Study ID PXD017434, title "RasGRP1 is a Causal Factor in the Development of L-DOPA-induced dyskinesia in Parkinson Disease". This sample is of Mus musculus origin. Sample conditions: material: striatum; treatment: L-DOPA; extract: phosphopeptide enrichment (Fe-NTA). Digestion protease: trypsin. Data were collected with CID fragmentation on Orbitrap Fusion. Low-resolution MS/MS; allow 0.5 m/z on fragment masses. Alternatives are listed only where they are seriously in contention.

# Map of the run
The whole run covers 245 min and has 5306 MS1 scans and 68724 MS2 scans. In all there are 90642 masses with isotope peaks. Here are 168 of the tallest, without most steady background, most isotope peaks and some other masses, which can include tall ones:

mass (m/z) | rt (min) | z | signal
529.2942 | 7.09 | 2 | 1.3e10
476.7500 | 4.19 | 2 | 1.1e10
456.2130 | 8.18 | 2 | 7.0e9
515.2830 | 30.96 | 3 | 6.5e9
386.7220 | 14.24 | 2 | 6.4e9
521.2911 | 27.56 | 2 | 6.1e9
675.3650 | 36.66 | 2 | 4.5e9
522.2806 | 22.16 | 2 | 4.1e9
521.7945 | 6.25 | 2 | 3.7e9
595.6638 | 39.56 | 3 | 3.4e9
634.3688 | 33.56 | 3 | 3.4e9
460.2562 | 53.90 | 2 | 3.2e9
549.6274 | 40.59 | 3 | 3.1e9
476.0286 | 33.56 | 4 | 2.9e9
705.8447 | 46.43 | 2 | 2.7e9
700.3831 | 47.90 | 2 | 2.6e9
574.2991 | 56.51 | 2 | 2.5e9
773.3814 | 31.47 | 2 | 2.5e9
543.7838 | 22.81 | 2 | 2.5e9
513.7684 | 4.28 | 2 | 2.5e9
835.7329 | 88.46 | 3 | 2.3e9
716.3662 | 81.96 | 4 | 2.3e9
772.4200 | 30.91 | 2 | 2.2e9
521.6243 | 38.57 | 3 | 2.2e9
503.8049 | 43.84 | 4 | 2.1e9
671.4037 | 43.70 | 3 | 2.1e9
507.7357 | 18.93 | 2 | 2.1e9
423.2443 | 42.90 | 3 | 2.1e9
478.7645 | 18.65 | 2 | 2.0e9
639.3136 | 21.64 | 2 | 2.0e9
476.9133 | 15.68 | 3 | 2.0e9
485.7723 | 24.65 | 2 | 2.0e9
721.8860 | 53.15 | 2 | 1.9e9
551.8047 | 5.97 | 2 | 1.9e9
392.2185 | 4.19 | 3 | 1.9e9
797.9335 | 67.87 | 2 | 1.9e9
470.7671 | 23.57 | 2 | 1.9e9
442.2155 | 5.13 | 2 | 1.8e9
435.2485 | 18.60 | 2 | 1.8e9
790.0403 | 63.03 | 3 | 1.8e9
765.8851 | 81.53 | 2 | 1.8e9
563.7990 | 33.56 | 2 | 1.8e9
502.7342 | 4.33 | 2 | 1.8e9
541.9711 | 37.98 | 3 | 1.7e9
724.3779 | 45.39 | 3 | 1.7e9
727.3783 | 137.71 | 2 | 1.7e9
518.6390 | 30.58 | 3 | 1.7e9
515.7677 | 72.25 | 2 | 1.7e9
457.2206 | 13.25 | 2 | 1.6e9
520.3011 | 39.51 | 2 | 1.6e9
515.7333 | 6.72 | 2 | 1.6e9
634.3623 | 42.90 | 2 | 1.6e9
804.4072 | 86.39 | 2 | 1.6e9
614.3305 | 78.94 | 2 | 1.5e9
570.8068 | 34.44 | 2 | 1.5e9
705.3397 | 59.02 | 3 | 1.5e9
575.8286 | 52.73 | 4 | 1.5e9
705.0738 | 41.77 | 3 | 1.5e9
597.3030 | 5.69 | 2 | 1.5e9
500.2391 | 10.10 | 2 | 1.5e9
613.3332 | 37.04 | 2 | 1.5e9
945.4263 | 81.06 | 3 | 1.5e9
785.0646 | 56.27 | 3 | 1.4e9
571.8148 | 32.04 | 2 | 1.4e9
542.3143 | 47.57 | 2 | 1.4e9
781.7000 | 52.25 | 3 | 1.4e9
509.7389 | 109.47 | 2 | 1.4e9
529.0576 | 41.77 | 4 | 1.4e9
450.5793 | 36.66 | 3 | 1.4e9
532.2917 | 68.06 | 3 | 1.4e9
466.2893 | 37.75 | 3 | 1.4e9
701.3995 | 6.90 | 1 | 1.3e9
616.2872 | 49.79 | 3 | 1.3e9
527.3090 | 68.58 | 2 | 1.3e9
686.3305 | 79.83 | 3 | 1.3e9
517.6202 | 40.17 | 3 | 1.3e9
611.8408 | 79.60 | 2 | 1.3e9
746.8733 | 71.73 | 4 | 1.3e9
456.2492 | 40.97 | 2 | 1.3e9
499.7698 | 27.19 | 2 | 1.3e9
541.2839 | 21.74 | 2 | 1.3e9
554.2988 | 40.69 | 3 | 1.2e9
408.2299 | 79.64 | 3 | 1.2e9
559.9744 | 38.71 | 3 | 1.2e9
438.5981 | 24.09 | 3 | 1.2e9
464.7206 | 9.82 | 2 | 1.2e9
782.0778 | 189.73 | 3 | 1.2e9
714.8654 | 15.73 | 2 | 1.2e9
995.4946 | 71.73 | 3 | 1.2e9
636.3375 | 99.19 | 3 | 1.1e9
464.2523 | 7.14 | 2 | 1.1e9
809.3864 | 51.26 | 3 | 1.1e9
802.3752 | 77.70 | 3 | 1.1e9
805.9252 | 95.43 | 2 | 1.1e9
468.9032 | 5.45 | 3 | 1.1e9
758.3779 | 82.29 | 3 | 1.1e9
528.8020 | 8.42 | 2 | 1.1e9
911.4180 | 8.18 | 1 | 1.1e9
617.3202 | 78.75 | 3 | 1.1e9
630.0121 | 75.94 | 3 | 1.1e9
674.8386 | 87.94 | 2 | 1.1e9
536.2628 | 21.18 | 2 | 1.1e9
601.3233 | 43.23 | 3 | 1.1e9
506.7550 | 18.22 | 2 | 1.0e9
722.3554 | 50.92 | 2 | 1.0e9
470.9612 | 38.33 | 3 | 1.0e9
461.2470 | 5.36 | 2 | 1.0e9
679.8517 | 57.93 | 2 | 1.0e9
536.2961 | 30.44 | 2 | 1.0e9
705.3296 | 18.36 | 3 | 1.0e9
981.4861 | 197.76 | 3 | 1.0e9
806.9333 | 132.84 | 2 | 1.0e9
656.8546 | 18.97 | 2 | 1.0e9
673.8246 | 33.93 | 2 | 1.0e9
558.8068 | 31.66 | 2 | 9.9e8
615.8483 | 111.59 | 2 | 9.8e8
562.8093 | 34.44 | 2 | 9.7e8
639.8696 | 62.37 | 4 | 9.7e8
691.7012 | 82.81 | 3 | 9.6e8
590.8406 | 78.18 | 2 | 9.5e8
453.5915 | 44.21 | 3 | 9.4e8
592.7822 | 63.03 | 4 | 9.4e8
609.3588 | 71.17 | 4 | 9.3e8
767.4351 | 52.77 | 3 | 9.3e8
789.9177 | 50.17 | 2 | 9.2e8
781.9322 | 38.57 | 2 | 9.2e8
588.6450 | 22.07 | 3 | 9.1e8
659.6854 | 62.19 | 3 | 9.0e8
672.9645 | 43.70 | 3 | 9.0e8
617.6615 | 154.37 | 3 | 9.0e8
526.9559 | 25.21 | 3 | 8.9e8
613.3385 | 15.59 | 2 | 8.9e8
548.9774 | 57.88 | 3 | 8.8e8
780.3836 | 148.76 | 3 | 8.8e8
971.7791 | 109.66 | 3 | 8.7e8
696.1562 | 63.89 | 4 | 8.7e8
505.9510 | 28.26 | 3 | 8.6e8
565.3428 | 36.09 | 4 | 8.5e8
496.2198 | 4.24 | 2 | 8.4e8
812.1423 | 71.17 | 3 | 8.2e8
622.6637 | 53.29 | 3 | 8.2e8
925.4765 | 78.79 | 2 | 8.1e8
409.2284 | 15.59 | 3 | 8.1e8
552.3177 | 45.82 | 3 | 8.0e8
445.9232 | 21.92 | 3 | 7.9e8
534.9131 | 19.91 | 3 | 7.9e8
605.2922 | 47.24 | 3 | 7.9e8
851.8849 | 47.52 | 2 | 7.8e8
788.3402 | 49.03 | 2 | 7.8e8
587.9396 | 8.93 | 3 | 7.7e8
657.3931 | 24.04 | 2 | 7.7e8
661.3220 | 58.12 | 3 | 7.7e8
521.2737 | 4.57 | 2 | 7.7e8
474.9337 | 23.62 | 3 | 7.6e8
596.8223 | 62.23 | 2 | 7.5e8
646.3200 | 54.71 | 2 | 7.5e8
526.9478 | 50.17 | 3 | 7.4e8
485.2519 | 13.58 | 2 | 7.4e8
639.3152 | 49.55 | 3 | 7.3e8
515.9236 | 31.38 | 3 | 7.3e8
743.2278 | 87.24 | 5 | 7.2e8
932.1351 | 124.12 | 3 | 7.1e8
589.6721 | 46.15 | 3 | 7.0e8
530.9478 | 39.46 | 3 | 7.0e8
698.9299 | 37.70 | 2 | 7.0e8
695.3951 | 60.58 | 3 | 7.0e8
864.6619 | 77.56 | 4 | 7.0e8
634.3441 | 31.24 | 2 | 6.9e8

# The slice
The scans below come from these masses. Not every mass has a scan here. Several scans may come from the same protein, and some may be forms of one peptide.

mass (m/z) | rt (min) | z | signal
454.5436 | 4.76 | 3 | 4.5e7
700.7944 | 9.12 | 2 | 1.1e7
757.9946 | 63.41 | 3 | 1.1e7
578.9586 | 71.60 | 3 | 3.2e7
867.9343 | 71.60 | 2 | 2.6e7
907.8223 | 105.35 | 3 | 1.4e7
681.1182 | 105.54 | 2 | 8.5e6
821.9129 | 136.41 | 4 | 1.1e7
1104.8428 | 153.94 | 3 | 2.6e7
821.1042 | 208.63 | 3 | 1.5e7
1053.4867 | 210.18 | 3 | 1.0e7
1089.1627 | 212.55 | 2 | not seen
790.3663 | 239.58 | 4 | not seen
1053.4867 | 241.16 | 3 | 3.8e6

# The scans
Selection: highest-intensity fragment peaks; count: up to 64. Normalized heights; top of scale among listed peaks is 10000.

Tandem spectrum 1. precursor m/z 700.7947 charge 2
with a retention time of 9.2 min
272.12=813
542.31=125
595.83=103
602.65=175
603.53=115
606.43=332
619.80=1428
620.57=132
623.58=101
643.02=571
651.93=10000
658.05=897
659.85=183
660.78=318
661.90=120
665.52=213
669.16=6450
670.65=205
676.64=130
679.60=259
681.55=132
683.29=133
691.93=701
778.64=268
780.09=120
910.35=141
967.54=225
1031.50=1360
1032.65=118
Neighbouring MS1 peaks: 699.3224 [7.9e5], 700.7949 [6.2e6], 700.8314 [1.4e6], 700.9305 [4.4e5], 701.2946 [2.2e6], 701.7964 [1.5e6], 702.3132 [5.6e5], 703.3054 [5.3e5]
Assignment: [+229.1629]-NM[+15.9949]DQGGGGS[+79.9663]PR, 90%
Source protein: Ubiquitin carboxyl-terminal hydrolase 24 (Usp24, B1AY13)
Marked peaks: 272.12 (y2) | 606.43 (b3) | 651.93 (precursor-H3PO4 2+) | 691.93 (precursor-H2O 2+) | 1031.50 (b9-H3PO4) | 1032.65 (b9-H3PO4 M+1)

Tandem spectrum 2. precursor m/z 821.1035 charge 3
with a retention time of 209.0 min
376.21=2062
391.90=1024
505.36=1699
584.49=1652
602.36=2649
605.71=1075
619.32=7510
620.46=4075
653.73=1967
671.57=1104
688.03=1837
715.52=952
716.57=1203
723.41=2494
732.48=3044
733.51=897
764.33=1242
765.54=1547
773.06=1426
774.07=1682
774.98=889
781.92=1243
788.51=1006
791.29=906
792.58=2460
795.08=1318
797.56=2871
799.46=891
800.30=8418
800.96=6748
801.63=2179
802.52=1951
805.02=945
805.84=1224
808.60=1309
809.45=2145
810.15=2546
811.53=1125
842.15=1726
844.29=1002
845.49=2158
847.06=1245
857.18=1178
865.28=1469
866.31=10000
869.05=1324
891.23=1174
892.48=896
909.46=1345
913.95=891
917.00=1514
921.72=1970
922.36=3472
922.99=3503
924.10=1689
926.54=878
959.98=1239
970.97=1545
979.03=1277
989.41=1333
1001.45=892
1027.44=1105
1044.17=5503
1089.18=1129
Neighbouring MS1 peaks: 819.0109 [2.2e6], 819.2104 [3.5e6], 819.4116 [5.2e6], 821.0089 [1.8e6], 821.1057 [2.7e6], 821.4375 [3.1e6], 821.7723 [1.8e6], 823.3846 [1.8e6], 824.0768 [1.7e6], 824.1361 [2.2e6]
Assignment: [+229.1629]-TIS[+79.9663]AQDTLAYATALLNEK[+229.1629], 60% or [+229.1629]-TISAQDT[+79.9663]LAYATALLNEK[+229.1629], 15% or [+229.1629]-T[+79.9663]ISAQDTLAYATALLNEK[+229.1629], 5% or [+229.1629]-TISAQDTLAY[+79.9663]ATALLNEK[+229.1629], 5%
Source protein: Ubiquitin carboxyl-terminal hydrolase 24 (Usp24, B1AY13)
Marked peaks (first sequence): 376.21 (y1) | 505.36 (y2) | 605.71 (b9 2+) | 619.32 (y3) | 620.46 (y3 M+1) | 732.48 (y4) | 733.51 (y4 M+1) | 788.51 (precursor-H3PO4 3+) | 845.49 (y5) | 922.36 (b15 2+) | 979.03 (b16 2+)

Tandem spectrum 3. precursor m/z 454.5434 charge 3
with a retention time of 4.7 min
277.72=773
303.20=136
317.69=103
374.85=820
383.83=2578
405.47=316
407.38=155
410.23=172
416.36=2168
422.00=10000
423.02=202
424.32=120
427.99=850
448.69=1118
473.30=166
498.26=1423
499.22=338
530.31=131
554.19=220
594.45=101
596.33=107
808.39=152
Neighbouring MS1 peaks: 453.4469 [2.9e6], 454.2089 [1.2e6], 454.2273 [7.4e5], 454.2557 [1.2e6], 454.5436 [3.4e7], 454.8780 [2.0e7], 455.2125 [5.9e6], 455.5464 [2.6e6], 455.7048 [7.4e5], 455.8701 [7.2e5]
Assignment: no peptide assigned

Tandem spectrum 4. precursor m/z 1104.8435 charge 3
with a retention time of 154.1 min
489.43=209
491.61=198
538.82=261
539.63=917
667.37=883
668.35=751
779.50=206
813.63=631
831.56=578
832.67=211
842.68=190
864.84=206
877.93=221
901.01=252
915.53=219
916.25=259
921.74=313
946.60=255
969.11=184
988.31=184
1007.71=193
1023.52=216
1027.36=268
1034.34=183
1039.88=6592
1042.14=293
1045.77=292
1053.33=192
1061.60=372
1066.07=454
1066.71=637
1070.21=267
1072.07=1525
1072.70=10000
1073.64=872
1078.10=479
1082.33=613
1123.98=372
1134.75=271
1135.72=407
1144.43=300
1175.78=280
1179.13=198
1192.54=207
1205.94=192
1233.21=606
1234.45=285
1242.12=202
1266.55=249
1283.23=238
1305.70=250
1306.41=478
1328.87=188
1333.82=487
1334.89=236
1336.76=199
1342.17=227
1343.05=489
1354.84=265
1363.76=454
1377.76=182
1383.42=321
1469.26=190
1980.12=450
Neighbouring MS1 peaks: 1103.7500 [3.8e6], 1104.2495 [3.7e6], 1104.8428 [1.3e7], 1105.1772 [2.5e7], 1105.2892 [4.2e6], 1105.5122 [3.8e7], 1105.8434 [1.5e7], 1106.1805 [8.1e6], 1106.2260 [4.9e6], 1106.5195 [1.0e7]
Assignment: [+229.1629]-FIDK[+229.1629]DQQPS[+79.9663]GS[+79.9663]EGEDDDAEAALK[+229.1629], 99%
Source protein: THUMP domain-containing protein 1 (Thumpd1, Q99J36)
Marked peaks: 489.43 (y2) | 539.63 (b5 2+) | 667.37 (b7 2+) | 813.63 (y6-H2O) | 831.56 (y6) | 832.67 (y6 M+1) | 946.60 (y7) | 1061.60 (y8) | 1072.07 (precursor-H3PO4 3+) | 1192.54 (b17-H3PO4 2+) | 1333.82 (b7) | 1334.89 (b7 M+1) | 1354.84 (y20 2+) | 1363.76 (b21-H3PO4 2+)

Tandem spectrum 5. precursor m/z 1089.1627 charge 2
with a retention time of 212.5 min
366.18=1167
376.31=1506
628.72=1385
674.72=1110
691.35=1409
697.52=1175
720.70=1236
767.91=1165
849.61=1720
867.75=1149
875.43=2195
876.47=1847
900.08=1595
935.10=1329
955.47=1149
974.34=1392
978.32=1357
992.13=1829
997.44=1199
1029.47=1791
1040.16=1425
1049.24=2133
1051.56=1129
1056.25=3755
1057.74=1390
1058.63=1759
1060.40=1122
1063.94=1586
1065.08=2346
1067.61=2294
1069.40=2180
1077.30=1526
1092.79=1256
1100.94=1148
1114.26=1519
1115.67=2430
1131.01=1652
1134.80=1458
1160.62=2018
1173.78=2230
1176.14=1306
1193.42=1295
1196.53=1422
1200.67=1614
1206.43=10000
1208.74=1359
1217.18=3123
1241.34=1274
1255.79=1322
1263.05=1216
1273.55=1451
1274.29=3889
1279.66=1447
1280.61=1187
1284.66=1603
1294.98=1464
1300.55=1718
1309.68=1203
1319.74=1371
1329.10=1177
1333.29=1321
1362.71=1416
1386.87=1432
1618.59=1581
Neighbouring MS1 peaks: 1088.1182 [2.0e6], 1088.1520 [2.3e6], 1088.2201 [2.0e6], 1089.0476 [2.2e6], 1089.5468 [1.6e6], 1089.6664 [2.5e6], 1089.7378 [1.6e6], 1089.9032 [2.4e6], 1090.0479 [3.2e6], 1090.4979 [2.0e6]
Assignment: no peptide assigned

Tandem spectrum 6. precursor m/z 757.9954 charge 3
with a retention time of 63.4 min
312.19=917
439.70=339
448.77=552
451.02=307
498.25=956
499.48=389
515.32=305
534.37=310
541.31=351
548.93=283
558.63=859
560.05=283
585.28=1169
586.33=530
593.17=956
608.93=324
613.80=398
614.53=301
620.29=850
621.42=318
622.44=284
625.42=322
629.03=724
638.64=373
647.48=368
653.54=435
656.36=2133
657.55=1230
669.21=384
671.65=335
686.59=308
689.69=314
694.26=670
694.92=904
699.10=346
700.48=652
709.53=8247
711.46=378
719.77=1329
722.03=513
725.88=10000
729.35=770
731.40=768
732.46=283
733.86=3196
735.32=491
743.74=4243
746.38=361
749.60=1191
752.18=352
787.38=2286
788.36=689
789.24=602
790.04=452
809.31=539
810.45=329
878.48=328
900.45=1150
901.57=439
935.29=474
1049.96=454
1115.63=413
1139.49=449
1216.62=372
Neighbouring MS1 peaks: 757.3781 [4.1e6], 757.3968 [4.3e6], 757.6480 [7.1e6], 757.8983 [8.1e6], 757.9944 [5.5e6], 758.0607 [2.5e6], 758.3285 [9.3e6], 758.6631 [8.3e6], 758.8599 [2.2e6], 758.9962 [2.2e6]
Assignment: [+229.1629]-S[+79.9663]GPSGNSC[+57.0215]TSQLMASGEHR, 55% or [+229.1629]-SGPS[+79.9663]GNSC[+57.0215]TSQLMASGEHR, 40%
Source protein: Phosphatidylinositol 4-phosphate 5-kinase type-1 alpha (Pip5k1a, P70182)
Marked peaks (first sequence): 312.19 (y2) | 498.25 (y4) | 558.63 (y10 2+) | 585.28 (y5) | 586.33 (y5 M+1) | 608.93 (y11 2+) | 620.29 (b4-H2O) | 621.42 (b4-H2O M+1) | 656.36 (y6) | 711.46 (b6-H3PO4) | 743.74 (b12 2+) | 787.38 (y7) | 788.36 (y7 M+1) | 809.31 (b6) | 810.45 (b6 M+1) | 900.45 (y8) | 901.57 (y8 M+1) | 1115.63 (y10) | 1139.49 (b9-H2O) | 1216.62 (y11)

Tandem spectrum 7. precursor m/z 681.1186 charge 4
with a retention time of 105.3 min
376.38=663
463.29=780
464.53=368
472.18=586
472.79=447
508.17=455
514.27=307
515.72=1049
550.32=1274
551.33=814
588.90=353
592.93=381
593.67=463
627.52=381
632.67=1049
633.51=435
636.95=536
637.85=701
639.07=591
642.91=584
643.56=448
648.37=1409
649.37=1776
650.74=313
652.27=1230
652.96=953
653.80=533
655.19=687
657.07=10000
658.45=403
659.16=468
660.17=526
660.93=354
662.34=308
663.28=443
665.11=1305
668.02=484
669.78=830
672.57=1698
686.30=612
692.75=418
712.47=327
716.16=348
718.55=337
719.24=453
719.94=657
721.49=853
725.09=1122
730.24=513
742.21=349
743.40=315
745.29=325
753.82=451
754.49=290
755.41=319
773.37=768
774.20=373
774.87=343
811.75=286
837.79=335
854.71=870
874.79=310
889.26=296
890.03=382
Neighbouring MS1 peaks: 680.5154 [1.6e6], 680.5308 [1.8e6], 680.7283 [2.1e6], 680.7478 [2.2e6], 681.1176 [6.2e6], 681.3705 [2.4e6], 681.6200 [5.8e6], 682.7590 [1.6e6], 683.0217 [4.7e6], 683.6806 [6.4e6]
Assignment: [+229.1629]-TLLSETSSQSSK[+229.1629]S[+79.9663]PSLSSK[+229.1629], 55% or [+229.1629]-TLLSETSSQSSK[+229.1629]SPS[+79.9663]LSSK[+229.1629], 20% or [+229.1629]-TLLSETS[+79.9663]SQSSK[+229.1629]SPSLSSK[+229.1629], 10%
Source protein: Ubiquitin carboxyl-terminal hydrolase 24 (Usp24, B1AY13)
Marked peaks (first sequence): 463.29 (y2) | 550.32 (y3) | 632.67 (b10 2+) | 657.07 (precursor-H3PO4 4+) | 854.71 (b12 2+)

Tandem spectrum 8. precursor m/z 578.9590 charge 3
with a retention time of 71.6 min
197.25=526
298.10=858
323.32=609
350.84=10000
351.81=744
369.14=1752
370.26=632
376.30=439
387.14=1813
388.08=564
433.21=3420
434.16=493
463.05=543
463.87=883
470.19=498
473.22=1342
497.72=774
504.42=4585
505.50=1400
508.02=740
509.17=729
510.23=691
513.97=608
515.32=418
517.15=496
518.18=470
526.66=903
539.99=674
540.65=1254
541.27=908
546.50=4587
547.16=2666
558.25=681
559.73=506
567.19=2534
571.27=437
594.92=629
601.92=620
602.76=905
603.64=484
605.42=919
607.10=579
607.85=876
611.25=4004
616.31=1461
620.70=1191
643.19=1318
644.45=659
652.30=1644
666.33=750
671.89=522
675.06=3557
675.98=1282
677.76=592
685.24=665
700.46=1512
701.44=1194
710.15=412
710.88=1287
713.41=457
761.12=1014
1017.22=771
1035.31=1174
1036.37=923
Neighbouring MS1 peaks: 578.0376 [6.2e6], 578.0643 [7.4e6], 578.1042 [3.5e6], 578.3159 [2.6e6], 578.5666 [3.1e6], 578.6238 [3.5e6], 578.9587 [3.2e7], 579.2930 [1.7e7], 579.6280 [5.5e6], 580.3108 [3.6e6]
Assignment: [+42.0106]-ATTAQQS[+79.9663]PQPVAGK[+229.1629], 99%
Source protein: THUMP domain-containing protein 1 (Thumpd1, Q99J36)
Marked peaks: 298.10 (b3-H2O) | 350.84 (y5 2+) | 369.14 (b4-H2O) | 370.26 (b4-H2O M+1) | 376.30 (y1) | 387.14 (b4) | 388.08 (b4 M+1) | 433.21 (y2) | 434.16 (y2 M+1) | 497.72 (y8-H3PO4 2+) | 504.42 (y3) | 505.50 (y3 M+1) | 515.32 (b5) | 546.50 (precursor-H3PO4 3+) | 547.16 (y8 2+) | 567.19 (b11-H3PO4 2+ or b10 2+) | 602.76 (b12-H3PO4 2+) | 611.25 (y9 2+) | 616.31 (b11 2+) | 643.19 (b6) | 675.06 (y10 2+) | 700.46 (y5) | 761.12 (y12 2+) | 1035.31 (b9) | 1036.37 (b9 M+1)

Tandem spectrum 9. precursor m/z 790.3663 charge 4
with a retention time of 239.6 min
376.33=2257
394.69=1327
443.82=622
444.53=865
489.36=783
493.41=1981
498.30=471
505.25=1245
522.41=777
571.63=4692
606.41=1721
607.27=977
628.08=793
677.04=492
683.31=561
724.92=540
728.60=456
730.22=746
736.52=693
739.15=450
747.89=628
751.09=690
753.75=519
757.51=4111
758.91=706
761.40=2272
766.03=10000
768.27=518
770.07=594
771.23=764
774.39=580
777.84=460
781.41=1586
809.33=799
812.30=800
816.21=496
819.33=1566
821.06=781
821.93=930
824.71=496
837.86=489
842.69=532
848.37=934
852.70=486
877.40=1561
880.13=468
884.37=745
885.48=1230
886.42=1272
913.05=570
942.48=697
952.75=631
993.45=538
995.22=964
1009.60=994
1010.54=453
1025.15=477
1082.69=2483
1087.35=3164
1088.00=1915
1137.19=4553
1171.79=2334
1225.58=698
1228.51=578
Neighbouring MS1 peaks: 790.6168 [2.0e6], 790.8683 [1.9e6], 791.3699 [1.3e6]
Assignment: [+229.1629]-GSGDTSNFDDYEEEEIRVS[+79.9663]ITEK[+229.1629], 90% or [+229.1629]-GSGDTSNFDDYEEEEIRVSIT[+79.9663]EK[+229.1629], 10%
Source protein: cAMP-dependent protein kinase catalytic subunit beta (Prkacb, P68181)
Marked peaks (first sequence): 376.33 (y1) | 394.69 (y5-H3PO4 2+) | 444.53 (y6-H3PO4 2+) | 493.41 (y6 2+) | 505.25 (y2) | 522.41 (y7-H3PO4 2+) | 571.63 (y7 2+) | 606.41 (y3) | 766.03 (precursor-H3PO4 4+) | 848.37 (b7) | 886.42 (y5) | 995.22 (b8) | 1009.60 (b16 2+) | 1025.15 (y14 2+) | 1082.69 (y15 2+) | 1087.35 (b17 2+) | 1137.19 (b18 2+) | 1171.79 (b19-H3PO4 2+) | 1225.58 (b10)

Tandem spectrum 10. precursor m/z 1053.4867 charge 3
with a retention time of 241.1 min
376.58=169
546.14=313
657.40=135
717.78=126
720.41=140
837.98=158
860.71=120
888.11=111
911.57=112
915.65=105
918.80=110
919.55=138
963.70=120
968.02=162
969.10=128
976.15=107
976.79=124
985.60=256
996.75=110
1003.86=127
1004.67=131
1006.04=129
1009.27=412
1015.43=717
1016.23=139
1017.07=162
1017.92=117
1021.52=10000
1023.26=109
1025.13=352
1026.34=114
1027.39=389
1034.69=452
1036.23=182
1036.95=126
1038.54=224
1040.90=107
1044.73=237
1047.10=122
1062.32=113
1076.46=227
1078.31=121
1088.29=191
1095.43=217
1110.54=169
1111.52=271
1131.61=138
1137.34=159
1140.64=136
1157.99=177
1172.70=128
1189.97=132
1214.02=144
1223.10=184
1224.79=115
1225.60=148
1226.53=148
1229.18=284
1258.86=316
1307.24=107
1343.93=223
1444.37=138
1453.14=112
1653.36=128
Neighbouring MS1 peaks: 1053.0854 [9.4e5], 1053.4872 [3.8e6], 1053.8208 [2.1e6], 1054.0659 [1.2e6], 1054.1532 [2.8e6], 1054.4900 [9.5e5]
Assignment: [+229.1629]-GSGDTSNFDDYEEEEIRVS[+79.9663]ITEK[+229.1629], 60% or [+229.1629]-GSGDTSNFDDYEEEEIRVSIT[+79.9663]EK[+229.1629], 30%
Source protein: cAMP-dependent protein kinase catalytic subunit beta (Prkacb, P68181)
Marked peaks (first sequence): 546.14 (b4) | 985.60 (y6) | 1025.13 (y14 2+)

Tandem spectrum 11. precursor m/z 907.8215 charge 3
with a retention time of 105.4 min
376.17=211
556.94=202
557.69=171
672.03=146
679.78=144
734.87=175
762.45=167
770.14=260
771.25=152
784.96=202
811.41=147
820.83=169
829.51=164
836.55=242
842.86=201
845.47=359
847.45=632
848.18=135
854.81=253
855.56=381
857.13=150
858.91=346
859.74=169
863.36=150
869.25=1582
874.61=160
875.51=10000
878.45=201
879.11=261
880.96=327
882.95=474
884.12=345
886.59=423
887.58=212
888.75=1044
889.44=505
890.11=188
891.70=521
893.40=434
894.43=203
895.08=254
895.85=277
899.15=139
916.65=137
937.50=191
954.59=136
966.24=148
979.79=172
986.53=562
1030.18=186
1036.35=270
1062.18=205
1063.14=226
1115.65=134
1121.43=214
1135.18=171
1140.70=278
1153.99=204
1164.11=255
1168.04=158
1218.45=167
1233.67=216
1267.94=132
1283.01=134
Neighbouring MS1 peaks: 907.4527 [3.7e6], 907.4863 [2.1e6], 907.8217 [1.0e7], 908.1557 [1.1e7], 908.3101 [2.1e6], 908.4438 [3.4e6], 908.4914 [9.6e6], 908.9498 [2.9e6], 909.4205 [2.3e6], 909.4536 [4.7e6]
Assignment: [+229.1629]-TLLSETSS[+79.9663]QSSK[+229.1629]SPSLSSK[+229.1629], 25% or [+229.1629]-TLLSETSSQSSK[+229.1629]S[+79.9663]PSLSSK[+229.1629], 20% or [+229.1629]-TLLSETSSQS[+79.9663]SK[+229.1629]SPSLSSK[+229.1629], 15% or [+229.1629]-TLLSETSSQSS[+79.9663]K[+229.1629]SPSLSSK[+229.1629], 15%
Source protein: Ubiquitin carboxyl-terminal hydrolase 24 (Usp24, B1AY13), if the peptide is right
Marked peaks (first sequence): 845.47 (b12-H3PO4 2+) | 847.45 (y6) | 875.51 (precursor-H3PO4 3+) | 880.96 (y12 2+) | 888.75 (b13-H3PO4 2+) | 986.53 (b14 2+)

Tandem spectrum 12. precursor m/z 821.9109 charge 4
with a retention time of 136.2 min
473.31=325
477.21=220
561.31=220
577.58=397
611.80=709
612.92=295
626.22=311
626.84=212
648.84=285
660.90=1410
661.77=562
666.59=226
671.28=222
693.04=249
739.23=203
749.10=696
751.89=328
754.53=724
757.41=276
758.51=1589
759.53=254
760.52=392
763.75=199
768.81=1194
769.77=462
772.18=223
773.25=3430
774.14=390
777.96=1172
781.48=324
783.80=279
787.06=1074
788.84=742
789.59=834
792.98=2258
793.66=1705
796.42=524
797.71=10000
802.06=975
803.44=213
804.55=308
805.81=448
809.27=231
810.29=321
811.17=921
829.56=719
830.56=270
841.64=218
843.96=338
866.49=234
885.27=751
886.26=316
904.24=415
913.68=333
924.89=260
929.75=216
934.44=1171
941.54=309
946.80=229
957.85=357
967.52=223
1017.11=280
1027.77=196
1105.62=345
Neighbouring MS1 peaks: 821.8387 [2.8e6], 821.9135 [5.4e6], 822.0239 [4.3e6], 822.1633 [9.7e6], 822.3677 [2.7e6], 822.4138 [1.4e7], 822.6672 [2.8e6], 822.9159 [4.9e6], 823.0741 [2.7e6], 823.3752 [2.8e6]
Assignment: no confident match

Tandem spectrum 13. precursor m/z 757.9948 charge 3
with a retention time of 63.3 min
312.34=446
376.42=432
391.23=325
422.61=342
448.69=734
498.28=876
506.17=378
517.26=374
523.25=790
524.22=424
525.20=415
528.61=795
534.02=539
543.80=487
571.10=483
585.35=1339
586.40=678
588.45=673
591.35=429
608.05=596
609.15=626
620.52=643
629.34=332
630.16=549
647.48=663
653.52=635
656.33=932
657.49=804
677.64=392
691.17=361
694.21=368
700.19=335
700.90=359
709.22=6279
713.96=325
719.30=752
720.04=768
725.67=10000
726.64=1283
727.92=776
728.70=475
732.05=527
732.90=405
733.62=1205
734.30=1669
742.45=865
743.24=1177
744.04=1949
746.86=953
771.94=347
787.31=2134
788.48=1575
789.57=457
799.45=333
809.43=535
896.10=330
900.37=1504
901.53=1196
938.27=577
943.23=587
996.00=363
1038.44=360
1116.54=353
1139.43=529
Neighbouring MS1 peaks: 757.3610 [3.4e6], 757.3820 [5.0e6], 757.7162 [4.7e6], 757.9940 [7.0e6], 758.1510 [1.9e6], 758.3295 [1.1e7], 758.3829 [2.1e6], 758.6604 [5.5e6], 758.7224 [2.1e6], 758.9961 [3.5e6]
Assignment: [+229.1629]-S[+79.9663]GPSGNSC[+57.0215]TSQLMASGEHR, 50% or [+229.1629]-SGPS[+79.9663]GNSC[+57.0215]TSQLMASGEHR, 45%
Source protein: Phosphatidylinositol 4-phosphate 5-kinase type-1 alpha (Pip5k1a, P70182)
Marked peaks (first sequence): 312.34 (y2) | 498.28 (y4) | 523.25 (a3) | 585.35 (y5) | 586.40 (y5 M+1) | 656.33 (y6) | 725.67 (precursor-H3PO4 3+) | 734.30 (b12-H2O 2+) | 743.24 (b12 2+) | 787.31 (y7) | 900.37 (y8) | 1038.44 (b8-H2O)

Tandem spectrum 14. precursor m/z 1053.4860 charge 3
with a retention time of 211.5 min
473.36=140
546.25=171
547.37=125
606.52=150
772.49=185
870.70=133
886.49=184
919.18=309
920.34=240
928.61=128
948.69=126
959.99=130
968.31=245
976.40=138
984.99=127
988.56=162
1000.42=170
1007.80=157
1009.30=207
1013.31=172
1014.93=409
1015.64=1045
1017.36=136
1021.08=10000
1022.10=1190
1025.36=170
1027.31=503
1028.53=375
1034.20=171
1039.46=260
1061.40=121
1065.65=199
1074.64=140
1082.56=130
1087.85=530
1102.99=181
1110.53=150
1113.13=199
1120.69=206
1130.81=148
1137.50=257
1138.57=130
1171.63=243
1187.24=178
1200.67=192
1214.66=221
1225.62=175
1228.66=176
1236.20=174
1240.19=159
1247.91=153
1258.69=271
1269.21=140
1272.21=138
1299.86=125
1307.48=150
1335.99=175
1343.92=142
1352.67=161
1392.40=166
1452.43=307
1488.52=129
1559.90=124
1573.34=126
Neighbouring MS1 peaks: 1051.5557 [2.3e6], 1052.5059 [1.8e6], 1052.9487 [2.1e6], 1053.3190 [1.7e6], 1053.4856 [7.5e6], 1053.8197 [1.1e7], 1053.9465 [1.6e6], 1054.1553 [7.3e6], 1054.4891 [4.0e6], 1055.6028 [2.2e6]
Same neutral mass as scan 9, in a different charge state, but 28 min earlier. The peaks in common include that scan's b16 2+, b17 2+ and b18 2+.
Assignment: [+229.1629]-GSGDTSNFDDYEEEEIRVS[+79.9663]ITEK[+229.1629], 90% or [+229.1629]-GSGDTSNFDDYEEEEIRVSIT[+79.9663]EK[+229.1629], 5%
Source protein: cAMP-dependent protein kinase catalytic subunit beta (Prkacb, P68181)
Marked peaks (first sequence): 1009.30 (b16 2+) | 1015.64 (y14-H2O 2+) | 1021.08 (precursor-H3PO4 3+) | 1087.85 (b17 2+) | 1137.50 (b18 2+) | 1171.63 (b19-H3PO4 2+)

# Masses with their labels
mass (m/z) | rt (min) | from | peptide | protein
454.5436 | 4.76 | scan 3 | unlabelled | -
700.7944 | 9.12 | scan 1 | [+229.1629]-NM[+15.9949]DQGGGGS[+79.9663]PR | Usp24
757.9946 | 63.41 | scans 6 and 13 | [+229.1629]-S[+79.9663]GPSGNSC[+57.0215]TSQLMASGEHR (site uncertain) | Pip5k1a
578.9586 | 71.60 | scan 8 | [+42.0106]-ATTAQQS[+79.9663]PQPVAGK[+229.1629] | Thumpd1
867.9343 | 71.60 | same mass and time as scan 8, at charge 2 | [+42.0106]-ATTAQQS[+79.9663]PQPVAGK[+229.1629] | Thumpd1
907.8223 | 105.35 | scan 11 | [+229.1629]-TLLSETSS[+79.9663]QSSK[+229.1629]SPSLSSK[+229.1629] (only a guess) | Usp24, if the peptide is right
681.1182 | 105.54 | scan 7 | [+229.1629]-TLLSETSSQSSK[+229.1629]S[+79.9663]PSLSSK[+229.1629] (site uncertain) | Usp24
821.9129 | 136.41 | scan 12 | unlabelled | -
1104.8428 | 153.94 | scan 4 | [+229.1629]-FIDK[+229.1629]DQQPS[+79.9663]GS[+79.9663]EGEDDDAEAALK[+229.1629] | Thumpd1
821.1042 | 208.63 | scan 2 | [+229.1629]-TIS[+79.9663]AQDTLAYATALLNEK[+229.1629] (site uncertain) | Usp24
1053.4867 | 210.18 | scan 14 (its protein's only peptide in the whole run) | [+229.1629]-GSGDTSNFDDYEEEEIRVS[+79.9663]ITEK[+229.1629] (site uncertain) | Prkacb (rests on one peptide)
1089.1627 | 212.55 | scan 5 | unlabelled | -
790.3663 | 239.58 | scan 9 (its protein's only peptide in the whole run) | [+229.1629]-GSGDTSNFDDYEEEEIRVS[+79.9663]ITEK[+229.1629] (site uncertain) | Prkacb (rests on one peptide)
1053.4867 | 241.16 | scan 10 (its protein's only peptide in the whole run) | [+229.1629]-GSGDTSNFDDYEEEEIRVS[+79.9663]ITEK[+229.1629] (site uncertain) | Prkacb (rests on one peptide)

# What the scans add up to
- Scans 1, 2 and 7: 3 peptides of Ubiquitin carboxyl-terminal hydrolase 24 (Usp24, B1AY13). These scans cover residues 1126-1144, 1932-1942 and 2556-2573 of its 2617 residues. Scan 11 may belong here too.
- Scans 4 and 8: 2 peptides of THUMP domain-containing protein 1 (Thumpd1, Q99J36). These scans cover residues 2-15 and 78-100 of its 350 residues.